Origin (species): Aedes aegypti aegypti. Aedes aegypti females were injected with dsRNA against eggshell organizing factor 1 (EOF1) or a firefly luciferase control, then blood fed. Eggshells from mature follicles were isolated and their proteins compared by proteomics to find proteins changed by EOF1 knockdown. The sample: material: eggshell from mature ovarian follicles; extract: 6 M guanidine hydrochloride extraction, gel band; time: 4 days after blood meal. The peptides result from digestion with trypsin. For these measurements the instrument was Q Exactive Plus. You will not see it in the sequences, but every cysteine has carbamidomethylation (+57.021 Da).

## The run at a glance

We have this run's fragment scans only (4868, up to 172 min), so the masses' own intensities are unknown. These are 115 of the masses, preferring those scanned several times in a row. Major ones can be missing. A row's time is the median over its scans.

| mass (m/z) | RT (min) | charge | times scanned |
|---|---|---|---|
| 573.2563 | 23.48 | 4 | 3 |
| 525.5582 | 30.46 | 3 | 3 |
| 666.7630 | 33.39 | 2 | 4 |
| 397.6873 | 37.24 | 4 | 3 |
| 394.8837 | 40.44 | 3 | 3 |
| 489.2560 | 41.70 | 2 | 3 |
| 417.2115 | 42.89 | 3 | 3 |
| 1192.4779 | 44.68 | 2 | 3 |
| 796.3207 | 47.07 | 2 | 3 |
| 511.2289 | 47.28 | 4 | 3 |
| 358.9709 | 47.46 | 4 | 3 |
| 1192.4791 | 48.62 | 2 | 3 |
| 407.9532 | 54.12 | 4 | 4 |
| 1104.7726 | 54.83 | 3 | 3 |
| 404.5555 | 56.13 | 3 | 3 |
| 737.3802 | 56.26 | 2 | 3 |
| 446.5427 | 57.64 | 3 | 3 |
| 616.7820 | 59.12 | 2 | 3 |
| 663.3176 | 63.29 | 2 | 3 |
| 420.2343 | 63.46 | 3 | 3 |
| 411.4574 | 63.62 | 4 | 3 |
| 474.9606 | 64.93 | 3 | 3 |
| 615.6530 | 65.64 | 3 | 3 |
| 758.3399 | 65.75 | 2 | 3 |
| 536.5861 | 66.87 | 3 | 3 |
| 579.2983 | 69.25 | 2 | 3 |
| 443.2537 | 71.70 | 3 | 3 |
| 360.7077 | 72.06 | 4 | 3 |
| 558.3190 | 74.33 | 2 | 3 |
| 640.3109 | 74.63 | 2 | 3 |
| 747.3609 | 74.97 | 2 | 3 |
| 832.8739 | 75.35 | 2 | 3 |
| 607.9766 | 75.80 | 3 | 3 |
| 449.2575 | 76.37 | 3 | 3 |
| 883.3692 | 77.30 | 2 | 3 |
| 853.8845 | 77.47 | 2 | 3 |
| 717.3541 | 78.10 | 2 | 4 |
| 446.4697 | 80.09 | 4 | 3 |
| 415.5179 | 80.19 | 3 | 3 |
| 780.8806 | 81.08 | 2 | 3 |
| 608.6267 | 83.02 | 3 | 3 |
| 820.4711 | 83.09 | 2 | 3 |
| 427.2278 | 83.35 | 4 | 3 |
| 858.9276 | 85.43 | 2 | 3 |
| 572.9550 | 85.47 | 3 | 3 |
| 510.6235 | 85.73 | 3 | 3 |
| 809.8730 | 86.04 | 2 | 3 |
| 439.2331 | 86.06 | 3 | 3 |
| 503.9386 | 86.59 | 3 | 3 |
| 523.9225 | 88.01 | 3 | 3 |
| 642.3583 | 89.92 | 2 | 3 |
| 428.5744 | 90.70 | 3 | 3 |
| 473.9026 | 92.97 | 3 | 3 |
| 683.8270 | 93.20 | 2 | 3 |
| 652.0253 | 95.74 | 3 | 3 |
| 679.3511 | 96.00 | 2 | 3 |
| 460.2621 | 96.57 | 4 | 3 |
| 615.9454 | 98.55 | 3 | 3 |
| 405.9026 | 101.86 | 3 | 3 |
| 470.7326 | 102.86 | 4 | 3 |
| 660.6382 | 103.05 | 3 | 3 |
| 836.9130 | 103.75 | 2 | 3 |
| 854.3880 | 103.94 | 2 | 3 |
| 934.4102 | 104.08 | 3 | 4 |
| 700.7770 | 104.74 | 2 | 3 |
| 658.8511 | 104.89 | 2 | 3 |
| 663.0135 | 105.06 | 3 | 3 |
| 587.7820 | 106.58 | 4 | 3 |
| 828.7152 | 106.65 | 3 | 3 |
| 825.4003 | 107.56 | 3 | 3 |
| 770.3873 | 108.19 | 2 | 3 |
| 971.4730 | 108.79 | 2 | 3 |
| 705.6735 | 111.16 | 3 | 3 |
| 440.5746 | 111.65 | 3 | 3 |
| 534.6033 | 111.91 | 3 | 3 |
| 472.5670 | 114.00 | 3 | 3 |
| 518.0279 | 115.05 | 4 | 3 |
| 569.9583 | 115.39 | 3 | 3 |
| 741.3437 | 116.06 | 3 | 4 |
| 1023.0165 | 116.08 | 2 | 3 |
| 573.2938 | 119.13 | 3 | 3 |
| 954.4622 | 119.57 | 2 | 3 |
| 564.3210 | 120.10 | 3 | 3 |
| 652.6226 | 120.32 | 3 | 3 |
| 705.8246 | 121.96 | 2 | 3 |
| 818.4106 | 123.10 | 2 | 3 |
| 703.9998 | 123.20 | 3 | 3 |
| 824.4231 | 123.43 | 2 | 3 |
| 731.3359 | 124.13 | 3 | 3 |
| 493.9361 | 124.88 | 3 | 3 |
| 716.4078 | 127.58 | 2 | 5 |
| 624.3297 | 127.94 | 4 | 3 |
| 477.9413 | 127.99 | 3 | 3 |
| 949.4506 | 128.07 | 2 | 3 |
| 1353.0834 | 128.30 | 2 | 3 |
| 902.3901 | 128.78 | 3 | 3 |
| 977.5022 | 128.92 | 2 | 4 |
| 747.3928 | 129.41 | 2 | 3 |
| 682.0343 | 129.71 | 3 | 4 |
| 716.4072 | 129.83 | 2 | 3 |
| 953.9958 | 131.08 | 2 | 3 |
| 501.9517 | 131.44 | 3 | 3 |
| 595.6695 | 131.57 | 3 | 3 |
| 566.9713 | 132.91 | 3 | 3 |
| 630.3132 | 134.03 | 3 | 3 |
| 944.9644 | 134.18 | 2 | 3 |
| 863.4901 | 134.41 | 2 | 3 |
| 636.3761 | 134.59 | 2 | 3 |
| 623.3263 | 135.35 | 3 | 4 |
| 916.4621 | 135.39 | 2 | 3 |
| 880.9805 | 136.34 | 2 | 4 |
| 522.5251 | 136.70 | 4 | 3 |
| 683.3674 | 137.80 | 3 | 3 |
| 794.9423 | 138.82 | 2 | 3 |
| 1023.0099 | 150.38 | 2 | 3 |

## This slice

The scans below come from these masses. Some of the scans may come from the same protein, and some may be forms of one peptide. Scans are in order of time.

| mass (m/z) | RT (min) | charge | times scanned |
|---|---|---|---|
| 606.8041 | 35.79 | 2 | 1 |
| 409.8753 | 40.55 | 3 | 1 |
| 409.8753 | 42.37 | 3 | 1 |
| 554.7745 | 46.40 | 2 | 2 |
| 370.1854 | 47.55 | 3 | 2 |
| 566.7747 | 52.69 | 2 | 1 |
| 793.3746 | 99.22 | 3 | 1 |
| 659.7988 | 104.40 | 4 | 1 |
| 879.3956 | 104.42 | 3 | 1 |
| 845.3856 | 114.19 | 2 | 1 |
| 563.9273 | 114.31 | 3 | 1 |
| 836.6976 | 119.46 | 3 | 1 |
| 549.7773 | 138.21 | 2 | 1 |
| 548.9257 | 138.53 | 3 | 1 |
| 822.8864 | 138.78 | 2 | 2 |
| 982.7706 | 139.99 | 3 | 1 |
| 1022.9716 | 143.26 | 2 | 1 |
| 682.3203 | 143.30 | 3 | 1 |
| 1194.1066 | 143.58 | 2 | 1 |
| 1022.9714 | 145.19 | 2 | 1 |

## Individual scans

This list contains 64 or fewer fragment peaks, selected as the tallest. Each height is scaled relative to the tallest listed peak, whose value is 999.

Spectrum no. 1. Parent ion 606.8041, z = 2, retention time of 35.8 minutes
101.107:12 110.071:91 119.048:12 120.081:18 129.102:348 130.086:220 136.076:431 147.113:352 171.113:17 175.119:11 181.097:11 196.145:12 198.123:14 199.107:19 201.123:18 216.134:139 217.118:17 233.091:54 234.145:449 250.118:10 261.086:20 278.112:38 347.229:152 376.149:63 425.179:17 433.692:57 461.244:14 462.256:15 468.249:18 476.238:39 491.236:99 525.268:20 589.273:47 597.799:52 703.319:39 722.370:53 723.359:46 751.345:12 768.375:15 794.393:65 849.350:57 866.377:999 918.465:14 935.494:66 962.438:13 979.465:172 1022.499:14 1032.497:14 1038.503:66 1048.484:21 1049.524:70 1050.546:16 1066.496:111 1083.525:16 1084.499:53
Matched peaks: 147.11 [y1]; 234.15 [y2]; 347.23 [y3]; 462.26 [y4]; 722.37 [y6]; 935.49 [y8]; 468.25 [y8++]; 1049.52 [y9]; 525.27 [y9++]; 278.11 [b2]; 491.24 [b4]; 751.35 [b6]; 866.38 [b7]; 433.69 [b7++]; 979.47 [b8]; 1066.50 [b9]; 129.10 [y1-H2O]; 130.09 [y1-NH3]; 216.13 [y2-H2O]; 217.12 [y2-NH3]; 918.47 [y8-NH3]; 1032.50 [y9-NH3]; 261.09 [b2-NH3]; 849.35 [b7-NH3]; 425.18 [b7-NH3++]; 962.44 [b8-NH3]; 1048.48 [b9-H2O]; 250.12 [a2]; 723.36 [a6]; 1038.50 [a9]; 597.80 [prec-H2O++]; 201.12 [internal-IS]; 376.15 [internal-PYD]; 101.11 [imm. K]; 136.08 [imm. Y]
Top candidate: YNGRPYDISK
Match confidence: 99%

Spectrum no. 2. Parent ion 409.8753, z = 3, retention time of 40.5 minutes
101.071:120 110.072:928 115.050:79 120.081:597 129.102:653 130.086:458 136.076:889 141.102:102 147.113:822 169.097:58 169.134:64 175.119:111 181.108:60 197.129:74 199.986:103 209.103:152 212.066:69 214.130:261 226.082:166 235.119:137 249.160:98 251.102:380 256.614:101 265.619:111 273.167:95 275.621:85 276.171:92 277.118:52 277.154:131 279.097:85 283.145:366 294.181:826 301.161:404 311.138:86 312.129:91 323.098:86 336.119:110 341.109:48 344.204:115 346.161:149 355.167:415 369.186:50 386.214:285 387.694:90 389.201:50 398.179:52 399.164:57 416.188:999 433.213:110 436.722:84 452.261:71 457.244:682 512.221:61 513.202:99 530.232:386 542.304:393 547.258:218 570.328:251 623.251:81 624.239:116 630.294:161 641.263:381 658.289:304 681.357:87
Matched peaks: 147.11 [y1]; 294.18 [y2]; 457.24 [y3]; 570.33 [y4]; 214.13 [b2]; 301.16 [b3]; 416.19 [b4]; 530.23 [b5]; 265.62 [b5++]; 658.29 [b6]; 129.10 [y1-H2O]; 130.09 [y1-NH3]; 276.17 [y2-H2O]; 277.15 [y2-NH3]; 681.36 [y5-NH3]; 398.18 [b4-H2O]; 399.16 [b4-NH3]; 512.22 [b5-H2O]; 513.20 [b5-NH3]; 256.61 [b5-H2O++]; 641.26 [b6-NH3]; 273.17 [a3]; 630.29 [a6]; 283.15 [internal-YF-CO]; 311.14 [internal-YF]; 101.07 [imm. Q]; 120.08 [imm. F]; 136.08 [imm. Y]
Top candidate: RGSDNQLYFK
Match confidence: 99%

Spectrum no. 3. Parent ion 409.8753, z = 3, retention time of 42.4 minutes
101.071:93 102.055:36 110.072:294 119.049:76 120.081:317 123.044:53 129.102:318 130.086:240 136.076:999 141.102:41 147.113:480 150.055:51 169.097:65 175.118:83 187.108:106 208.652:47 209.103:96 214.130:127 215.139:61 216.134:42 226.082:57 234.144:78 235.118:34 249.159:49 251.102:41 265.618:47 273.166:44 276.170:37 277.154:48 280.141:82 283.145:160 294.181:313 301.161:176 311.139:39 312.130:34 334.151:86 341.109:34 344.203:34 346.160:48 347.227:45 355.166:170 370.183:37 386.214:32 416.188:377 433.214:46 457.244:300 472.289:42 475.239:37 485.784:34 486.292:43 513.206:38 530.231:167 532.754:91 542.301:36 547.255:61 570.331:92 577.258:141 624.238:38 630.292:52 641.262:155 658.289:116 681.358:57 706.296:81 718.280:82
The same precursor as scan 2, but 2 min later. The peaks in common include scan 2's b4, b5, b5++, b6, y1, y2, y3 and y4.
Matched peaks: 147.11 [y1]; 294.18 [y2]; 457.24 [y3]; 570.33 [y4]; 214.13 [b2]; 301.16 [b3]; 416.19 [b4]; 530.23 [b5]; 265.62 [b5++]; 658.29 [b6]; 129.10 [y1-H2O]; 130.09 [y1-NH3]; 276.17 [y2-H2O]; 277.15 [y2-NH3]; 681.36 [y5-NH3]; 513.21 [b5-NH3]; 641.26 [b6-NH3]; 273.17 [a3]; 630.29 [a6]; 283.15 [internal-YF-CO]; 311.14 [internal-YF]; 101.07 [imm. Q]; 120.08 [imm. F]; 136.08 [imm. Y]
Top candidate: RGSDNQLYFK
Match confidence: 99%

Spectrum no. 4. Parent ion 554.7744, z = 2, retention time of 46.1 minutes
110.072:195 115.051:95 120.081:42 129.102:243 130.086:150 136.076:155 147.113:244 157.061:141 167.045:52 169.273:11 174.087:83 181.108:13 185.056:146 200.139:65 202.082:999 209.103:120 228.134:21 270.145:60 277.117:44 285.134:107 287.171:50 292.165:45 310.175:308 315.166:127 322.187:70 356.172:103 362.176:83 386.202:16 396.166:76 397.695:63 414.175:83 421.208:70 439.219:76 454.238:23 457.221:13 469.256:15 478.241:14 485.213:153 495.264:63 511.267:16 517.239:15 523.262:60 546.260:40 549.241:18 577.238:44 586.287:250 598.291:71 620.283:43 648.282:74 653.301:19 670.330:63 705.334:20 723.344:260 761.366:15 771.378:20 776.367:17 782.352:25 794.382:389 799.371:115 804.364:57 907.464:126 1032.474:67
Matched peaks: 147.11 [y1]; 310.18 [y2]; 439.22 [y3]; 586.29 [y4]; 723.34 [y5]; 362.18 [y5++]; 794.38 [y6]; 397.70 [y6++]; 907.46 [y7]; 454.24 [y7++]; 202.08 [b2]; 315.17 [b3]; 386.20 [b4]; 523.26 [b5]; 670.33 [b6]; 799.37 [b7]; 129.10 [y1-H2O]; 130.09 [y1-NH3]; 292.17 [y2-H2O]; 421.21 [y3-H2O]; 285.13 [y4-NH3++]; 705.33 [y5-H2O]; 776.37 [y6-H2O]; 185.06 [b2-NH3]; 653.30 [b6-NH3]; 782.35 [b7-NH3]; 174.09 [a2]; 287.17 [a3]; 495.26 [a5]; 771.38 [a7]; 546.26 [prec-NH3++]; 181.11 [internal-AH-CO]; 200.14 [internal-NI-CO]; 209.10 [internal-AH]; 228.13 [internal-NI]; 277.12 [internal-FE]; 322.19 [internal-IAH]; 356.17 [internal-AHF]; 396.17 [internal-HFE-H2O]; 414.18 [internal-HFE]; 469.26 [internal-IAHF]; 485.21 [internal-AHFE]; 577.24 [internal-HFEY]; 110.07 [imm. H]; 120.08 [imm. F]; 136.08 [imm. Y]
Top candidate: SNIAHFEYK
Match confidence: 99%

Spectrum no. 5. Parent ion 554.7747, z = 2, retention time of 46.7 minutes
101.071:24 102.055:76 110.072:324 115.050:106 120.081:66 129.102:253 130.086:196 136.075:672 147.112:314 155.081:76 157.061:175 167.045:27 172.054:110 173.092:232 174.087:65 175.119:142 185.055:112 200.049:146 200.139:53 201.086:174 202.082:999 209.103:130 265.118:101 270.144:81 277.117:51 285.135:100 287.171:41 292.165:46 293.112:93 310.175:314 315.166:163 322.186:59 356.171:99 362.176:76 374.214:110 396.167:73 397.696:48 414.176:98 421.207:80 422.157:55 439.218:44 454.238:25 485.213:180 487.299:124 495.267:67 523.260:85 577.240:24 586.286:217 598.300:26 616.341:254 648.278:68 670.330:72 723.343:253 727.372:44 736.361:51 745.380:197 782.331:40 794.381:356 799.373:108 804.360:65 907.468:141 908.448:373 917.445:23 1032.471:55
Same precursor as scan 4. The peaks in common include that scan's y3, y4, y5, y5++, y6, y6++, y7 and y7++.
Matched peaks: 147.11 [y1]; 310.18 [y2]; 439.22 [y3]; 586.29 [y4]; 723.34 [y5]; 362.18 [y5++]; 794.38 [y6]; 397.70 [y6++]; 907.47 [y7]; 454.24 [y7++]; 202.08 [b2]; 315.17 [b3]; 523.26 [b5]; 670.33 [b6]; 799.37 [b7]; 129.10 [y1-H2O]; 130.09 [y1-NH3]; 292.17 [y2-H2O]; 421.21 [y3-H2O]; 285.14 [y4-NH3++]; 185.06 [b2-NH3]; 174.09 [a2]; 287.17 [a3]; 495.27 [a5]; 209.10 [internal-AH]; 265.12 [internal-EY-CO]; 277.12 [internal-FE]; 293.11 [internal-EY]; 322.19 [internal-IAH]; 356.17 [internal-AHF]; 396.17 [internal-HFE-H2O]; 414.18 [internal-HFE]; 485.21 [internal-AHFE]; 577.24 [internal-HFEY]; 102.06 [imm. E]; 110.07 [imm. H]; 120.08 [imm. F]; 136.08 [imm. Y]
Top candidate: SNIAHFEYK
Match confidence: 99%

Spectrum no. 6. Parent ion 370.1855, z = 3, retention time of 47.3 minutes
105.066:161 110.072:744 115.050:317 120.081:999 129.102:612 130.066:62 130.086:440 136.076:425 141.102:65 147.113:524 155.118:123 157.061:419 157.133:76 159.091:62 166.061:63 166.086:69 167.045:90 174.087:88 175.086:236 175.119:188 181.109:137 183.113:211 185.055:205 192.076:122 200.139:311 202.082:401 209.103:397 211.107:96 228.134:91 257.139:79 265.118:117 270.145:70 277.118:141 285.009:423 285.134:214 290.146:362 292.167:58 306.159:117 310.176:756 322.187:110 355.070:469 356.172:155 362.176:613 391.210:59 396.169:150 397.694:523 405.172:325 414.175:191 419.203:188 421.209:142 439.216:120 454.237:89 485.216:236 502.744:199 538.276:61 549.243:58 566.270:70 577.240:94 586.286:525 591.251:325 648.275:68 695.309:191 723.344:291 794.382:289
Same neutral mass as scan 5, in a different charge state. Shared peaks include that scan's y2, y3, y4, y5, y5++, y6, y6++ and y7++.
Matched peaks: 147.11 [y1]; 310.18 [y2]; 439.22 [y3]; 586.29 [y4]; 723.34 [y5]; 362.18 [y5++]; 794.38 [y6]; 397.69 [y6++]; 454.24 [y7++]; 202.08 [b2]; 129.10 [y1-H2O]; 130.09 [y1-NH3]; 292.17 [y2-H2O]; 421.21 [y3-H2O]; 211.11 [y3-H2O++]; 285.13 [y4-NH3++]; 502.74 [y8-NH3++]; 185.06 [b2-NH3]; 174.09 [a2]; 181.11 [internal-AH-CO]; 200.14 [internal-NI-CO]; 209.10 [internal-AH]; 228.13 [internal-NI]; 277.12 [internal-FE]; 322.19 [internal-IAH]; 356.17 [internal-AHF]; 414.18 [internal-HFE]; 485.22 [internal-AHFE]; 577.24 [internal-HFEY]; 110.07 [imm. H]; 120.08 [imm. F]; 136.08 [imm. Y]
Top candidate: SNIAHFEYK
Match confidence: 99%

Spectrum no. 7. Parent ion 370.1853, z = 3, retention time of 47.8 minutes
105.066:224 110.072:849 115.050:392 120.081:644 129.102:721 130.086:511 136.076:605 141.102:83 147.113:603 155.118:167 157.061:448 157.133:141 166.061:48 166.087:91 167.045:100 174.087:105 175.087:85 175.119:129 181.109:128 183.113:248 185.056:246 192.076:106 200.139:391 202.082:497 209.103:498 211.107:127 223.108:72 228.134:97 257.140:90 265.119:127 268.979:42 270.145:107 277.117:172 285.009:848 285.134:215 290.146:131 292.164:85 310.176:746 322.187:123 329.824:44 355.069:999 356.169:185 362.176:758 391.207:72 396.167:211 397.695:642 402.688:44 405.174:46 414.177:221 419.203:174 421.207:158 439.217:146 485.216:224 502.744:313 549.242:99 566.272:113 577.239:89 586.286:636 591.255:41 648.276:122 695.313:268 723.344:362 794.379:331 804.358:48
The same neutral mass as scan 4, in a different charge state, but 2 min later. Shared peaks include that scan's y1, y2, y3, y4, y5, y5++, y6 and y6++.
Matched peaks: 147.11 [y1]; 310.18 [y2]; 439.22 [y3]; 586.29 [y4]; 723.34 [y5]; 362.18 [y5++]; 794.38 [y6]; 397.70 [y6++]; 202.08 [b2]; 129.10 [y1-H2O]; 130.09 [y1-NH3]; 292.16 [y2-H2O]; 421.21 [y3-H2O]; 211.11 [y3-H2O++]; 285.13 [y4-NH3++]; 502.74 [y8-NH3++]; 185.06 [b2-NH3]; 174.09 [a2]; 181.11 [internal-AH-CO]; 200.14 [internal-NI-CO]; 209.10 [internal-AH]; 228.13 [internal-NI]; 277.12 [internal-FE]; 322.19 [internal-IAH]; 356.17 [internal-AHF]; 396.17 [internal-HFE-H2O]; 414.18 [internal-HFE]; 485.22 [internal-AHFE]; 577.24 [internal-HFEY]; 110.07 [imm. H]; 120.08 [imm. F]; 136.08 [imm. Y]
Top candidate: SNIAHFEYK
Match confidence: 99%

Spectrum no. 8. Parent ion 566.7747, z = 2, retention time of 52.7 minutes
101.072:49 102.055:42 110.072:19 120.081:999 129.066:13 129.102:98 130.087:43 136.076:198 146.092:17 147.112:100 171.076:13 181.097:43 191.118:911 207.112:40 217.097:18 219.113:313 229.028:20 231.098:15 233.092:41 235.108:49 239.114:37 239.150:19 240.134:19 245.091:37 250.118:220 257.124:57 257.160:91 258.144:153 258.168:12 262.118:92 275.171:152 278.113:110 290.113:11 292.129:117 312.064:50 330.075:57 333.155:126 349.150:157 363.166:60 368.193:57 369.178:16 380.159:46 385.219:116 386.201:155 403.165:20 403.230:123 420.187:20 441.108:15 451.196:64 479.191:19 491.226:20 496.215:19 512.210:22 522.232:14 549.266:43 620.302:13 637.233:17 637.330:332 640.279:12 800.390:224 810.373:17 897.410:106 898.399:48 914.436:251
Matched peaks: 147.11 [y1]; 275.17 [y2]; 403.23 [y3]; 637.33 [y5]; 800.39 [y6]; 914.44 [y7]; 219.11 [b2]; 333.16 [b3]; 496.22 [b4]; 129.10 [y1-H2O]; 130.09 [y1-NH3]; 257.16 [y2-H2O]; 258.14 [y2-NH3]; 385.22 [y3-H2O]; 386.20 [y3-NH3]; 549.27 [y4-NH3]; 620.30 [y5-NH3]; 897.41 [y7-NH3]; 479.19 [b4-NH3]; 191.12 [a2]; 207.11 [internal-YA-CO]; 235.11 [internal-YA]; 250.12 [internal-NY-CO]; 257.12 [internal-QQ]; 262.12 [internal-FN]; 278.11 [internal-NY]; 292.13 [internal-YQ]; 349.15 [internal-NYA]; 363.17 [internal-AYQ]; 420.19 [internal-YQQ]; 491.23 [internal-AYQQ]; 512.21 [internal-NYAY]; 101.07 [imm. Q]; 120.08 [imm. F]; 136.08 [imm. Y]
Top candidate: AFNYAYQQK
Match confidence: 99%

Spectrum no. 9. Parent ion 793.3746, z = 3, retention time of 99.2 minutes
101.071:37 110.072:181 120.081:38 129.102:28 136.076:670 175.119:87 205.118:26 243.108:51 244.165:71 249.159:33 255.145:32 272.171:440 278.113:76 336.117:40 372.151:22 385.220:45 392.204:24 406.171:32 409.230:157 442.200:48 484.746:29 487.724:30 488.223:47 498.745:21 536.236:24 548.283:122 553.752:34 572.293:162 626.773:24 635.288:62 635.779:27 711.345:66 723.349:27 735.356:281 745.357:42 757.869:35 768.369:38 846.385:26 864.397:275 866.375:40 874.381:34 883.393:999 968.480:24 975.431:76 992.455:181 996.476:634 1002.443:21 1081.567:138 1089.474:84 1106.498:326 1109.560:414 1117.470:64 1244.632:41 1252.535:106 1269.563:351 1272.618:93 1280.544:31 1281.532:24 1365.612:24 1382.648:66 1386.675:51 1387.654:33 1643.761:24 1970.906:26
Matched peaks: 175.12 [y1]; 272.17 [y2]; 409.23 [y3]; 205.12 [y3++]; 572.29 [y4]; 735.36 [y5]; 864.40 [y6]; 992.46 [y7]; 1106.50 [y8]; 553.75 [y8++]; 1269.56 [y9]; 635.29 [y9++]; 1382.65 [y10]; 385.22 [b3]; 548.28 [b4]; 711.35 [b5]; 768.37 [b6]; 883.39 [b7]; 442.20 [b7++]; 996.48 [b8]; 498.75 [b8++]; 1109.56 [b9]; 1272.62 [b10]; 1386.68 [b11]; 757.87 [b12++]; 1643.76 [b13]; 255.15 [y2-NH3]; 392.20 [y3-NH3]; 846.39 [y6-H2O]; 975.43 [y7-NH3]; 487.72 [y7-H2O++]; 488.22 [y7-NH3++]; 1089.47 [y8-NH3]; 1252.54 [y9-NH3]; 626.77 [y9-NH3++]; 1365.61 [y10-NH3]; 866.38 [b7-NH3]; 968.48 [a8]; 1081.57 [a9]; 1244.63 [a10]; 243.11 [internal-NQ]; 278.11 [internal-YN]; 336.12 [internal-YGD]; 372.15 [internal-NQE]; 406.17 [internal-YNQ]; 101.07 [imm. Q]; 110.07 [imm. H]; 136.08 [imm. Y]
Top candidate: REVYYGDIIYNQEYYHPR
Match confidence: 99%

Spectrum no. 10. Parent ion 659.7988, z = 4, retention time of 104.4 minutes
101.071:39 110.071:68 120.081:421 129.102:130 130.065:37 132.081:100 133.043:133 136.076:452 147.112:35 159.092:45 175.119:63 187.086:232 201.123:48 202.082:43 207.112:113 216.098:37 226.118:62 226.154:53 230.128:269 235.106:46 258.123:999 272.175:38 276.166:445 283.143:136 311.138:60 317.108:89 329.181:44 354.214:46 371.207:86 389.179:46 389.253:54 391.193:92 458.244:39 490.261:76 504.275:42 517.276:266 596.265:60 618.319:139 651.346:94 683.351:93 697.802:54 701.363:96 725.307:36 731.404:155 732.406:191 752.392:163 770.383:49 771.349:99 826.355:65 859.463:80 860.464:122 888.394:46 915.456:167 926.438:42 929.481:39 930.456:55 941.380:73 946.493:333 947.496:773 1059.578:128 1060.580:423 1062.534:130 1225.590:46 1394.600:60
Matched peaks: 147.11 [y1]; 389.25 [y3]; 504.28 [y4]; 651.35 [y5]; 752.39 [y6]; 915.46 [y7]; 1062.53 [y8]; 1225.59 [y9]; 771.35 [y12++]; 888.39 [y14++]; 226.15 [b2]; 354.21 [b3]; 517.28 [b4]; 701.36 [b6]; 129.10 [y1-H2O]; 683.35 [b6-H2O]; 317.11 [internal-SND]; 389.18 [internal-PQY]; 101.07 [imm. Q]; 120.08 [imm. F]; 133.04 [imm. C(cam)]; 136.08 [imm. Y]
Top candidate: KPQYPSCSFSNDYFYTFDNKK
Match confidence: 99%
Probable co-eluting peptide: AWISQLQVDTR [z=2] - 175.12 [y1]; 258.12 [b2]; 276.17 [y2]; 371.21 [b3]; 391.19 [y3]; 490.26 [y4]; 618.32 [y5]; 731.40 [y6]; 859.46 [y7]; 946.49 [y8]; 1059.58 [y9]

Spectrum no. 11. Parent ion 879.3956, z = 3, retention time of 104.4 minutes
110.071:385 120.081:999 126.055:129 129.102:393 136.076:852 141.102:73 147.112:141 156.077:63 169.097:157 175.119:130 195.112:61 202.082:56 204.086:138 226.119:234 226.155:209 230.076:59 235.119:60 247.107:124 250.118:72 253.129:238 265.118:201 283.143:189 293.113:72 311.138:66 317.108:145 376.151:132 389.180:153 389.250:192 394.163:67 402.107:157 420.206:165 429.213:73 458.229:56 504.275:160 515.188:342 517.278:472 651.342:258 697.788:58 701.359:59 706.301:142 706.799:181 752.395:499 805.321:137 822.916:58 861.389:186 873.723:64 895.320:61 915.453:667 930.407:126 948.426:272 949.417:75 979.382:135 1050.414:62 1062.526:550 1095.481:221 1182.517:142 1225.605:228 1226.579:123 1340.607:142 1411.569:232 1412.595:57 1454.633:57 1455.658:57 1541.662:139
Same neutral mass as scan 10, at another charge and at about the same time. Shared peaks include scan 10's y1, y3, y4, y5, y6, y7, y8 and y9.
Matched peaks: 147.11 [y1]; 389.25 [y3]; 504.28 [y4]; 651.34 [y5]; 752.40 [y6]; 915.45 [y7]; 458.23 [y7++]; 1062.53 [y8]; 1225.61 [y9]; 1340.61 [y10]; 1454.63 [y11]; 1541.66 [y12]; 226.16 [b2]; 517.28 [b4]; 701.36 [b6]; 861.39 [b7]; 948.43 [b8]; 1095.48 [b9]; 1182.52 [b10]; 1411.57 [b12]; 706.30 [b12++]; 129.10 [y1-H2O]; 169.10 [b3-NH3++]; 930.41 [b8-H2O]; 697.79 [b12-NH3++]; 873.72 [prec-NH3+++]; 202.08 [internal-SN]; 226.12 [internal-PQ]; 230.08 [internal-ND]; 247.11 [internal-YT-H2O]; 265.12 [internal-YT]; 283.14 [internal-YF-CO]; 311.14 [internal-YF]; 317.11 [internal-SND]; 389.18 [internal-PQY]; 120.08 [imm. F]; 136.08 [imm. Y]; 706.80 [b12++ M+1]
Top candidate: KPQYPSCSFSNDYFYTFDNKK
Match confidence: 99%

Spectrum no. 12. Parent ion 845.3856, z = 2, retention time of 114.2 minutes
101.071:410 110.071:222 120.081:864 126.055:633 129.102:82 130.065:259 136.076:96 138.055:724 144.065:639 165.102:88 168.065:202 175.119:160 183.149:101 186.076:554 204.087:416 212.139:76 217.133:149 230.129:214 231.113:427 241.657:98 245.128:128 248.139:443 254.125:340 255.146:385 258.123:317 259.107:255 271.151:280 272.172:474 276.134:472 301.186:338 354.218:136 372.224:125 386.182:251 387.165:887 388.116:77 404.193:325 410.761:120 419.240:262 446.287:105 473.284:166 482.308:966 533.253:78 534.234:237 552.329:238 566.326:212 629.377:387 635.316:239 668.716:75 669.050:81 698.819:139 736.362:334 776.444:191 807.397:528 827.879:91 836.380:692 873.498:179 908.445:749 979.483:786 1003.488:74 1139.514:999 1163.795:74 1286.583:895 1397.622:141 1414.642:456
Matched peaks: 175.12 [y1]; 272.17 [y2]; 419.24 [y3]; 635.32 [y5]; 736.36 [y6]; 807.40 [y7]; 908.45 [y8]; 979.48 [y9]; 1139.51 [y10]; 1286.58 [y11]; 1414.64 [y12]; 276.13 [b2]; 404.19 [b3]; 255.15 [y2-NH3]; 1397.62 [y12-NH3]; 698.82 [y12-H2O++]; 258.12 [b2-H2O]; 259.11 [b2-NH3]; 386.18 [b3-H2O]; 387.17 [b3-NH3]; 533.25 [b4-H2O]; 534.23 [b4-NH3]; 101.07 [a1]; 248.14 [a2]; 836.38 [prec-H2O++]; 217.13 [internal-FP-CO]; 245.13 [internal-FP]; 120.08 [imm. F]
Top candidate: QFQFCATATSEFPR
Match confidence: 99%

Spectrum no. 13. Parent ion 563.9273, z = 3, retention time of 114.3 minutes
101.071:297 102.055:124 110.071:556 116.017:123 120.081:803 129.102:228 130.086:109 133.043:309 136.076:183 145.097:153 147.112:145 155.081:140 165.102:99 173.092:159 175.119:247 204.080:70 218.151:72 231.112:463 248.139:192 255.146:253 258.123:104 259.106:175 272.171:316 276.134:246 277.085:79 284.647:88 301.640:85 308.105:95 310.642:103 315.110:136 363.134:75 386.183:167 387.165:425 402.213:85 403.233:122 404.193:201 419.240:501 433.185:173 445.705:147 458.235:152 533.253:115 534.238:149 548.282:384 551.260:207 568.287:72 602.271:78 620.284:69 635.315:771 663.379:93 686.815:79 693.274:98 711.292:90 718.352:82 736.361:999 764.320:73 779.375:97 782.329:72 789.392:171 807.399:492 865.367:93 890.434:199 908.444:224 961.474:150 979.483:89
Same neutral mass as scan 12, in a different charge state and at about the same time. Recurring here: scan 12's y1, y2, y3, y5, y6, y7, y8 and y9.
Matched peaks: 175.12 [y1]; 272.17 [y2]; 419.24 [y3]; 548.28 [y4]; 635.32 [y5]; 736.36 [y6]; 807.40 [y7]; 908.44 [y8]; 979.48 [y9]; 276.13 [b2]; 404.19 [b3]; 551.26 [b4]; 711.29 [b5]; 782.33 [b6]; 255.15 [y2-NH3]; 402.21 [y3-NH3]; 718.35 [y6-H2O]; 789.39 [y7-H2O]; 890.43 [y8-H2O]; 961.47 [y9-H2O]; 258.12 [b2-H2O]; 259.11 [b2-NH3]; 386.18 [b3-H2O]; 387.17 [b3-NH3]; 533.25 [b4-H2O]; 534.24 [b4-NH3]; 693.27 [b5-H2O]; 764.32 [b6-H2O]; 865.37 [b7-H2O]; 101.07 [a1]; 248.14 [a2]; 145.10 [internal-AT-CO]; 155.08 [internal-AT-H2O]; 173.09 [internal-AT]; 308.11 [internal-FC]; 102.06 [imm. E]; 120.08 [imm. F]; 133.04 [imm. C(cam)]
Top candidate: QFQFCATATSEFPR
Match confidence: 99%

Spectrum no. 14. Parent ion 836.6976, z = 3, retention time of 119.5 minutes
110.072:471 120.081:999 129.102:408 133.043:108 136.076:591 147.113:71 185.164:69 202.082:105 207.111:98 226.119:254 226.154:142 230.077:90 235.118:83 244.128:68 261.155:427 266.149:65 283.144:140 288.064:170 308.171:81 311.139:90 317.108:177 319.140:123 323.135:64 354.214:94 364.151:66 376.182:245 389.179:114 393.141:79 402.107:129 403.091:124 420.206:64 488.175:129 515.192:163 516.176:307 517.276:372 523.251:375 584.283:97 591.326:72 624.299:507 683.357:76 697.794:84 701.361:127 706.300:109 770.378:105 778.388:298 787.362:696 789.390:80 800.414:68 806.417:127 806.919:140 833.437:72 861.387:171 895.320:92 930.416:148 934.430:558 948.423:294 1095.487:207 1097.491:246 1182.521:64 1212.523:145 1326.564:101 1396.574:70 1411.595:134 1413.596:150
Against scan 11, the neutral mass is about 128.09 Da lighter. Recurring here: that scan's b6, b7, b8, b9, b10, b12, b12++ and y1. Shifted by that mass: scan 11's y3 to 261.16 (y2 here), y4 to 376.18 (y3 here), y5 to 523.25 (y4 here), y6 to 624.30 (y5 here), y7 to 787.36 (y6 here).
Matched peaks: 147.11 [y1]; 261.16 [y2]; 376.18 [y3]; 523.25 [y4]; 624.30 [y5]; 787.36 [y6]; 934.43 [y7]; 1097.49 [y8]; 1212.52 [y9]; 1326.56 [y10]; 1413.60 [y11]; 226.15 [b2]; 354.21 [b3]; 517.28 [b4]; 701.36 [b6]; 861.39 [b7]; 948.42 [b8]; 1095.49 [b9]; 1182.52 [b10]; 1411.60 [b12]; 706.30 [b12++]; 129.10 [y1-H2O]; 244.13 [y2-NH3]; 1396.57 [y11-NH3]; 683.36 [b6-H2O]; 930.42 [b8-H2O]; 697.79 [b12-NH3++]; 202.08 [internal-SN]; 226.12 [internal-PQ]; 230.08 [internal-ND]; 283.14 [internal-YF-CO]; 311.14 [internal-YF]; 317.11 [internal-SND]; 364.15 [internal-TFD]; 389.18 [internal-PQY]; 393.14 [internal-NDY]; 120.08 [imm. F]; 133.04 [imm. C(cam)]; 136.08 [imm. Y]
Top candidate: KPQYPSCSFSNDYFYTFDNK
Match confidence: 99%

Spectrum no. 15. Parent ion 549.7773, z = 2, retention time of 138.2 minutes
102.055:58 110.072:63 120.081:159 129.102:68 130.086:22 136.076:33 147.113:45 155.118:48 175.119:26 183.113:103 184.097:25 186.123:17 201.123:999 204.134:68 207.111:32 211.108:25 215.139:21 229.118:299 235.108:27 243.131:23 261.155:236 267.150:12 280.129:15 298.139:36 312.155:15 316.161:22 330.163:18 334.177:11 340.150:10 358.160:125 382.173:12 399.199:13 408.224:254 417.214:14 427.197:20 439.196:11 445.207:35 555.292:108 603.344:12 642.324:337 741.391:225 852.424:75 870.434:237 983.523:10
Matched peaks: 147.11 [y1]; 204.13 [y2]; 261.16 [y3]; 408.22 [y4]; 555.29 [y5]; 642.32 [y6]; 741.39 [y7]; 870.43 [y8]; 983.52 [y9]; 229.12 [b2]; 358.16 [b3]; 129.10 [y1-H2O]; 130.09 [y1-NH3]; 186.12 [y2-H2O]; 852.42 [y8-H2O]; 211.11 [b2-H2O]; 340.15 [b3-H2O]; 201.12 [a2]; 330.16 [a3]; 207.11 [internal-SF-CO]; 215.14 [internal-LE-CO]; 235.11 [internal-SF]; 243.13 [internal-LE]; 334.18 [internal-VSF]; 382.17 [internal-SFF]; 439.20 [internal-SFFG]; 102.06 [imm. E]; 120.08 [imm. F]
Top candidate: DLEVSFFGGK
Match confidence: 99%

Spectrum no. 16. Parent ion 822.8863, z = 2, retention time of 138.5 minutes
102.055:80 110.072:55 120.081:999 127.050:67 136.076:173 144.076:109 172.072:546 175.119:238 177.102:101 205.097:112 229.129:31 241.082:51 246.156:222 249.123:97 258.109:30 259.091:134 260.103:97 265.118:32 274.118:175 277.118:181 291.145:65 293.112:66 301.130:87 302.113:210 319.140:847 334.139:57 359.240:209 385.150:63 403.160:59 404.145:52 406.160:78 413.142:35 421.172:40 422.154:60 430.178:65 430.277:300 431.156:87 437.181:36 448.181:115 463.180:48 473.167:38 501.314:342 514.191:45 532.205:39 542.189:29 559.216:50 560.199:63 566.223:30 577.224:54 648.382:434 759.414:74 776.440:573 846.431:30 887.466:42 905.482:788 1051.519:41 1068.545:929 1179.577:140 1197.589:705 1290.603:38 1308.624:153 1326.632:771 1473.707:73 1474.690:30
Matched peaks: 175.12 [y1]; 246.16 [y2]; 359.24 [y3]; 430.28 [y4]; 501.31 [y5]; 648.38 [y6]; 776.44 [y7]; 905.48 [y8]; 1068.55 [y9]; 1197.59 [y10]; 1326.63 [y11]; 1473.71 [y12]; 172.07 [b2]; 319.14 [b3]; 448.18 [b4]; 577.22 [b5]; 229.13 [y2-NH3]; 759.41 [y7-NH3]; 887.47 [y8-H2O]; 1051.52 [y9-NH3]; 1179.58 [y10-H2O]; 1308.62 [y11-H2O]; 301.13 [b3-H2O]; 302.11 [b3-NH3]; 431.16 [b4-NH3]; 559.22 [b5-H2O]; 560.20 [b5-NH3]; 144.08 [a2]; 291.15 [a3]; 177.10 [internal-GF-CO]; 205.10 [internal-GF]; 241.08 [internal-EE-H2O]; 249.12 [internal-FE-CO]; 258.11 [internal-EQ]; 259.09 [internal-EE]; 265.12 [internal-EY-CO]; 277.12 [internal-FE]; 293.11 [internal-EY]; 334.14 [internal-GFE]; 403.16 [internal-YEQ-H2O]; 404.15 [internal-EEY-H2O]; 406.16 [internal-FEE]; 421.17 [internal-YEQ]; 422.15 [internal-EEY]; 463.18 [internal-GFEE]; 102.06 [imm. E]; 120.08 [imm. F]; 136.08 [imm. Y]
Top candidate: NGFEEYEQFAALAR
Match confidence: 99%

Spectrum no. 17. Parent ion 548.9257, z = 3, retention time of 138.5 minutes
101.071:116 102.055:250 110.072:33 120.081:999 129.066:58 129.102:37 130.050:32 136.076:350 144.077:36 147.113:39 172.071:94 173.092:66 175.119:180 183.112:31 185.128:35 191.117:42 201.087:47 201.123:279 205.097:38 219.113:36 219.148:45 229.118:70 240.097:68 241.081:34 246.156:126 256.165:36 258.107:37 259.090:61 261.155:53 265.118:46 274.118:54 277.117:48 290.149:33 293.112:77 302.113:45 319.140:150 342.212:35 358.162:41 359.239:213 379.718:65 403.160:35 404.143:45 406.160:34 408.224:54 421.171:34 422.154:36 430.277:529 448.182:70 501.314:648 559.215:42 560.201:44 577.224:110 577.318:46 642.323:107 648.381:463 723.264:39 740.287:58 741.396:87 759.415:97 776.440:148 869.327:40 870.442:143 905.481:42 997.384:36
Same neutral mass as scan 16, at another charge and at about the same time. Recurring here: that scan's y1, y2, y3, y4, y5, y6, y7 and y8.
Matched peaks: 175.12 [y1]; 246.16 [y2]; 359.24 [y3]; 430.28 [y4]; 501.31 [y5]; 648.38 [y6]; 776.44 [y7]; 905.48 [y8]; 172.07 [b2]; 319.14 [b3]; 448.18 [b4]; 577.22 [b5]; 740.29 [b6]; 869.33 [b7]; 997.38 [b8]; 342.21 [y3-NH3]; 759.42 [y7-NH3]; 302.11 [b3-NH3]; 559.22 [b5-H2O]; 560.20 [b5-NH3]; 723.26 [b6-NH3]; 144.08 [a2]; 185.13 [internal-AL]; 191.12 [internal-FA-CO]; 205.10 [internal-GF]; 219.11 [internal-FA]; 240.10 [internal-EQ-H2O]; 241.08 [internal-EE-H2O]; 256.17 [internal-AAL]; 258.11 [internal-EQ]; 259.09 [internal-EE]; 265.12 [internal-EY-CO]; 277.12 [internal-FE]; 290.15 [internal-FAA]; 293.11 [internal-EY]; 403.16 [internal-YEQ-H2O]; 404.14 [internal-EEY-H2O]; 406.16 [internal-FEE]; 421.17 [internal-YEQ]; 422.15 [internal-EEY]; 101.07 [imm. Q]; 102.06 [imm. E]; 120.08 [imm. F]; 136.08 [imm. Y]
Top candidate: NGFEEYEQFAALAR
Match confidence: 99%
Probable co-eluting peptide: DLEVSFFGGK [z=2] - 147.11 [y1]; 229.12 [b2]; 261.16 [y3]; 358.16 [b3]; 408.22 [y4]; 642.32 [y6]; 741.40 [y7]

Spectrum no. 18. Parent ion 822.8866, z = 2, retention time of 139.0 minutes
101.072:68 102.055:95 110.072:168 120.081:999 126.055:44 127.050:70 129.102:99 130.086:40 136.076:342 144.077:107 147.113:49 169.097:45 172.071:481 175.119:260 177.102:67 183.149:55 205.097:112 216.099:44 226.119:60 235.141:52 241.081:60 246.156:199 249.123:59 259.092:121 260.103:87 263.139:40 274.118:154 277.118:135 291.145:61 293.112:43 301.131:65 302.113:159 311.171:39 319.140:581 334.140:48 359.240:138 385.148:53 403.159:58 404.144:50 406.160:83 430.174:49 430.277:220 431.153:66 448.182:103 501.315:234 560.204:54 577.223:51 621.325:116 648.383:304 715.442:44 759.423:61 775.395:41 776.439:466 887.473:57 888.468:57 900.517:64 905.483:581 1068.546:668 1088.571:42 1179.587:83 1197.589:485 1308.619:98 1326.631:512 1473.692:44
The same precursor as scan 16. The peaks in common include scan 16's y5, y6, y7, y8, y9, y10, y11 and y12.
Matched peaks: 175.12 [y1]; 246.16 [y2]; 359.24 [y3]; 430.28 [y4]; 501.32 [y5]; 648.38 [y6]; 776.44 [y7]; 905.48 [y8]; 1068.55 [y9]; 1197.59 [y10]; 1326.63 [y11]; 1473.69 [y12]; 172.07 [b2]; 319.14 [b3]; 448.18 [b4]; 577.22 [b5]; 887.47 [y8-H2O]; 1179.59 [y10-H2O]; 1308.62 [y11-H2O]; 301.13 [b3-H2O]; 302.11 [b3-NH3]; 430.17 [b4-H2O]; 431.15 [b4-NH3]; 560.20 [b5-NH3]; 144.08 [a2]; 291.15 [a3]; 177.10 [internal-GF-CO]; 205.10 [internal-GF]; 241.08 [internal-EE-H2O]; 249.12 [internal-FE-CO]; 259.09 [internal-EE]; 277.12 [internal-FE]; 293.11 [internal-EY]; 334.14 [internal-GFE]; 406.16 [internal-FEE]; 101.07 [imm. Q]; 102.06 [imm. E]; 120.08 [imm. F]; 136.08 [imm. Y]; 888.47 [y8-H2O M+1]
Top candidate: NGFEEYEQFAALAR
Match confidence: 99%

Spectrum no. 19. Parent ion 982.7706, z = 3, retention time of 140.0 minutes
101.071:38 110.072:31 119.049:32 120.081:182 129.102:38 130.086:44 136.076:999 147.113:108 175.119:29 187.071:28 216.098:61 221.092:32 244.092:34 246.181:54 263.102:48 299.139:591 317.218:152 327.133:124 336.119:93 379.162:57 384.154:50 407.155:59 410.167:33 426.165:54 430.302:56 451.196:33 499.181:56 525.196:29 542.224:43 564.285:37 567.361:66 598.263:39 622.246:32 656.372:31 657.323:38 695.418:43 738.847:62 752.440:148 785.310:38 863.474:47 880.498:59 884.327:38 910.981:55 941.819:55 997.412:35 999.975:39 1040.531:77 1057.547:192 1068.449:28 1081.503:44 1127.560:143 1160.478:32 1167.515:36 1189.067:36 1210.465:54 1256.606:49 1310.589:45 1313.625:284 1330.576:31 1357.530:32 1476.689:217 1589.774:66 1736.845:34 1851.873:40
Matched peaks: 147.11 [y1]; 246.18 [y2]; 317.22 [y3]; 430.30 [y4]; 567.36 [y5]; 695.42 [y7]; 752.44 [y8]; 880.50 [y9]; 1040.53 [y10]; 1127.56 [y11]; 564.29 [y11++]; 1256.61 [y12]; 1313.63 [y13]; 1476.69 [y14]; 738.85 [y14++]; 1589.77 [y15]; 1736.85 [y16]; 1851.87 [y17]; 999.98 [y18++]; 1081.50 [y19++]; 1310.59 [y24++]; 327.13 [b2]; 384.15 [b3]; 499.18 [b4]; 785.31 [b7]; 1210.47 [b10]; 1357.53 [b11]; 129.10 [y1-H2O]; 130.09 [y1-NH3]; 863.47 [y9-NH3]; 299.14 [a2]; 187.07 [internal-DA]; 216.10 [internal-SQ]; 221.09 [internal-YG]; 244.09 [internal-GDA]; 263.10 [internal-FD]; 336.12 [internal-YGD]; 379.16 [internal-SQY]; 407.16 [internal-YGDA]; 426.17 [internal-YFD]; 101.07 [imm. Q]; 110.07 [imm. H]; 120.08 [imm. F]; 136.08 [imm. Y]
Top candidate: YYGDASQYFDFLYGESCQGGAHIAVK
Match confidence: 99%

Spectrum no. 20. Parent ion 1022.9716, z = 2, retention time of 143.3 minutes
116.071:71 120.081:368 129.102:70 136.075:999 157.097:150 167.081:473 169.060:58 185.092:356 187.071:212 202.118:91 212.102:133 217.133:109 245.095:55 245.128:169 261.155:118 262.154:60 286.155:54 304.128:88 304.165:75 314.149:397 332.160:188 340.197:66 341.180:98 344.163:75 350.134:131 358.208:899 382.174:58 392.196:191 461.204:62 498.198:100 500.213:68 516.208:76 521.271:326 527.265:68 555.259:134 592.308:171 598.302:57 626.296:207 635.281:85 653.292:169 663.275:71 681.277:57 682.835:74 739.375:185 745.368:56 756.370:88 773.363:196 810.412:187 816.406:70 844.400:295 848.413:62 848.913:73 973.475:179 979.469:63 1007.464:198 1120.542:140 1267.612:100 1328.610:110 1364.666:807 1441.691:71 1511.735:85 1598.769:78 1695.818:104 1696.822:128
Matched peaks: 261.16 [y2]; 358.21 [y3]; 521.27 [y4]; 592.31 [y5]; 739.38 [y6]; 810.41 [y7]; 973.48 [y8]; 1120.54 [y9]; 1267.61 [y10]; 1364.67 [y11]; 682.84 [y11++]; 1511.74 [y12]; 756.37 [y12++]; 1598.77 [y13]; 1695.82 [y14]; 848.41 [y14++]; 187.07 [b2]; 350.13 [b3]; 129.10 [y1-H2O]; 340.20 [y3-H2O]; 341.18 [y3-NH3]; 169.06 [b2-H2O]; 516.21 [b5-H2O]; 663.28 [b6-H2O]; 157.10 [internal-PS-CO]; 167.08 [internal-PS-H2O]; 185.09 [internal-PS]; 212.10 [internal-PN]; 217.13 [internal-FP-CO]; 245.13 [internal-FP]; 314.15 [internal-PSF-H2O]; 332.16 [internal-PSF]; 382.17 [internal-FYA]; 392.20 [internal-FPF]; 555.26 [internal-PFFY]; 626.30 [internal-PFFYA]; 773.36 [internal-PFFYAF]; 120.08 [imm. F]; 136.08 [imm. Y]; 848.91 [y14++ M+1]; 1696.82 [y14 M+1]
Top candidate: EGYPSFPFFYAFAYPNK
Match confidence: 90%

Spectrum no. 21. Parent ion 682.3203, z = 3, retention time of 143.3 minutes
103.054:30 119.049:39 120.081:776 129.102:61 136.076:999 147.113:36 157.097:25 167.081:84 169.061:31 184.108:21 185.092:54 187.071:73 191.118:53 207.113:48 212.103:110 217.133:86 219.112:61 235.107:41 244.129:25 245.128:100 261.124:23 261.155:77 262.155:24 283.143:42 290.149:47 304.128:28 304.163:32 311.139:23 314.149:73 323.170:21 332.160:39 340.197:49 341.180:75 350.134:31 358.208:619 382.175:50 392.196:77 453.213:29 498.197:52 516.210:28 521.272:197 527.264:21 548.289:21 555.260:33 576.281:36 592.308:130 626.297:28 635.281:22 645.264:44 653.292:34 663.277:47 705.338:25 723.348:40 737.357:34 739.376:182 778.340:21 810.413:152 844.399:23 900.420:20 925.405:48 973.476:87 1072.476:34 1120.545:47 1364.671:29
Same neutral mass as scan 20, at another charge and at about the same time. Shared peaks include scan 20's y3, y4, y5, y6, y7, y8, y9 and y11.
Matched peaks: 147.11 [y1]; 261.16 [y2]; 358.21 [y3]; 521.27 [y4]; 592.31 [y5]; 739.38 [y6]; 810.41 [y7]; 973.48 [y8]; 1120.55 [y9]; 1364.67 [y11]; 187.07 [b2]; 350.13 [b3]; 778.34 [b7]; 925.41 [b8]; 1072.48 [b9]; 129.10 [y1-H2O]; 244.13 [y2-NH3]; 340.20 [y3-H2O]; 341.18 [y3-NH3]; 169.06 [b2-H2O]; 516.21 [b5-H2O]; 663.28 [b6-H2O]; 157.10 [internal-PS-CO]; 167.08 [internal-PS-H2O]; 184.11 [internal-PN-CO]; 185.09 [internal-PS]; 191.12 [internal-AF-CO]; 207.11 [internal-SF-CO]; 212.10 [internal-PN]; 217.13 [internal-FP-CO]; 219.11 [internal-AF]; 235.11 [internal-SF]; 245.13 [internal-FP]; 261.12 [internal-YP]; 283.14 [internal-FY-CO]; 290.15 [internal-AFA]; 311.14 [internal-FY]; 314.15 [internal-PSF-H2O]; 332.16 [internal-PSF]; 382.18 [internal-FYA]; 392.20 [internal-FPF]; 453.21 [internal-YAFA]; 555.26 [internal-PFFY]; 576.28 [internal-PSFPF]; 626.30 [internal-PFFYA]; 723.35 [internal-PSFPFF]; 120.08 [imm. F]; 136.08 [imm. Y]
Top candidate: EGYPSFPFFYAFAYPNK
Match confidence: 99%

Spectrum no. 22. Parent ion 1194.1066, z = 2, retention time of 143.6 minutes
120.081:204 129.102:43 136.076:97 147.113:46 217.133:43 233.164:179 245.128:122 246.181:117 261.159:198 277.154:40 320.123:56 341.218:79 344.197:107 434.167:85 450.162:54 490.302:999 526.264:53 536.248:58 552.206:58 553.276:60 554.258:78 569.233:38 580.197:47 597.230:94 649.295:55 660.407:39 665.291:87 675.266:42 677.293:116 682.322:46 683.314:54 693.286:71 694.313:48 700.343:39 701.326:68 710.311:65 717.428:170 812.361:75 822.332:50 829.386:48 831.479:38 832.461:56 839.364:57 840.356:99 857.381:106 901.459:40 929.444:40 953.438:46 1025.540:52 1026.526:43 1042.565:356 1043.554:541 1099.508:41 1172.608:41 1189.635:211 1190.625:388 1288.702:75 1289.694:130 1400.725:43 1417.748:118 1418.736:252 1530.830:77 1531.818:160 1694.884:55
Matched peaks: 147.11 [y1]; 246.18 [y2]; 490.30 [y4]; 660.41 [y6]; 717.43 [y7]; 831.48 [y8]; 1042.57 [y10]; 1189.64 [y11]; 1288.70 [y12]; 1417.75 [y13]; 1530.83 [y14]; 261.16 [b2]; 694.31 [b6]; 857.38 [b7]; 1099.51 [b9]; 129.10 [y1-H2O]; 1025.54 [y10-NH3]; 1172.61 [y11-NH3]; 1400.73 [y13-NH3]; 677.29 [b6-NH3]; 839.36 [b7-H2O]; 840.36 [b7-NH3]; 953.44 [b8-NH3]; 233.16 [a2]; 829.39 [a7]; 217.13 [internal-FP-CO]; 245.13 [internal-FP]; 277.15 [internal-YI]; 320.12 [internal-FGD]; 344.20 [internal-VFP]; 434.17 [internal-FGDN]; 450.16 [internal-GDNY]; 553.28 [internal-PNNGGI]; 120.08 [imm. F]; 136.08 [imm. Y]
Top candidate: FLFGDNYIEVFPNNGGIPFVK
Match confidence: 99%

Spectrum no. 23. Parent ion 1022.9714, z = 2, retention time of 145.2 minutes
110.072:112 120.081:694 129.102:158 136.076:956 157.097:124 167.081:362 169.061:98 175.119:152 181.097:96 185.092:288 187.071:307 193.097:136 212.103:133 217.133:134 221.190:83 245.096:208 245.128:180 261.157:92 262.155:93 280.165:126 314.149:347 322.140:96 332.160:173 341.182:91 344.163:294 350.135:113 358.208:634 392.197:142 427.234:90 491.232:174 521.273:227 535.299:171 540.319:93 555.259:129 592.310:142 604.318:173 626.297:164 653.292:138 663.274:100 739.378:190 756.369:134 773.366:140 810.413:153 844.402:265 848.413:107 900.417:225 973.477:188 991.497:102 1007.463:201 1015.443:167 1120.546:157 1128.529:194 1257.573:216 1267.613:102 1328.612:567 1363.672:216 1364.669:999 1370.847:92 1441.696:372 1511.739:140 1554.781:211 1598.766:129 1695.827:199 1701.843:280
The same precursor as scan 20, but 2 min later. Recurring here: scan 20's y9, y10, y11, y12, y12++, y13, y14 and y14++.
Matched peaks: 261.16 [y2]; 358.21 [y3]; 521.27 [y4]; 592.31 [y5]; 739.38 [y6]; 810.41 [y7]; 973.48 [y8]; 1120.55 [y9]; 1267.61 [y10]; 1364.67 [y11]; 1511.74 [y12]; 756.37 [y12++]; 1598.77 [y13]; 1695.83 [y14]; 848.41 [y14++]; 187.07 [b2]; 350.14 [b3]; 129.10 [y1-H2O]; 341.18 [y3-NH3]; 169.06 [b2-H2O]; 663.27 [b6-H2O]; 322.14 [a3]; 157.10 [internal-PS-CO]; 167.08 [internal-PS-H2O]; 185.09 [internal-PS]; 212.10 [internal-PN]; 217.13 [internal-FP-CO]; 245.13 [internal-FP]; 314.15 [internal-PSF-H2O]; 332.16 [internal-PSF]; 392.20 [internal-FPF]; 555.26 [internal-PFFY]; 626.30 [internal-PFFYA]; 773.37 [internal-PFFYAF]; 120.08 [imm. F]; 136.08 [imm. Y]
Top candidate: EGYPSFPFFYAFAYPNK
Match confidence: 90%

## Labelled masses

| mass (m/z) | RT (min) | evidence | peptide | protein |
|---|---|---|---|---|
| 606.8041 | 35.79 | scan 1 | YNGRPYDISK | VGA1 |
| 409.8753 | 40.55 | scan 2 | RGSDNQLYFK | VGA1 |
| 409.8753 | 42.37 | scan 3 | RGSDNQLYFK | VGA1 |
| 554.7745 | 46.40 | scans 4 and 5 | SNIAHFEYK | VGA1 |
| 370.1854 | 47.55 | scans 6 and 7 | SNIAHFEYK | VGA1 |
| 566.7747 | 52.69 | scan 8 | AFNYAYQQK | VGA1 |
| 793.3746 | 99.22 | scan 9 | REVYYGDIIYNQEYYHPR | VGA1 |
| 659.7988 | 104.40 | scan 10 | KPQYPSCSFSNDYFYTFDNKK | VGA1 |
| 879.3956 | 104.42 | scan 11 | KPQYPSCSFSNDYFYTFDNKK | VGA1 |
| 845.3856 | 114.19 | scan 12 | QFQFCATATSEFPR | VGA1 |
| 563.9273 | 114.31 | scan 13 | QFQFCATATSEFPR | VGA1 |
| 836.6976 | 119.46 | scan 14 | KPQYPSCSFSNDYFYTFDNK | VGA1 |
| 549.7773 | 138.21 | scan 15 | DLEVSFFGGK | VGA1 |
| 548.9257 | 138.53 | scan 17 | NGFEEYEQFAALAR | VGA1 |
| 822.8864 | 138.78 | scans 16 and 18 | NGFEEYEQFAALAR | VGA1 |
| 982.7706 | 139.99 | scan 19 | YYGDASQYFDFLYGESCQGGAHIAVK | VGA1 |
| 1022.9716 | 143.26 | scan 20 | EGYPSFPFFYAFAYPNK | VGA1 |
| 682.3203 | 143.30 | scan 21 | EGYPSFPFFYAFAYPNK | VGA1 |
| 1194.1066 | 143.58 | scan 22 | FLFGDNYIEVFPNNGGIPFVK | VGA1 |
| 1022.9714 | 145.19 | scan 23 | EGYPSFPFFYAFAYPNK | VGA1 |

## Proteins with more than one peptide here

- Scans 1, 2, 3, 4, 5, 6, 7, 8, 9, 10, 11, 12, 13, 14, 15, 16, 17, 18, 19, 20, 21, 22 and 23: 13 peptides of Vitellogenin-A1 (VGA1, Q16927). These scans cover residues 1538-1551, 1563-1588, 1766-1786, 1826-1916, 1984-1992 and 2000-2017 of its 2169 residues.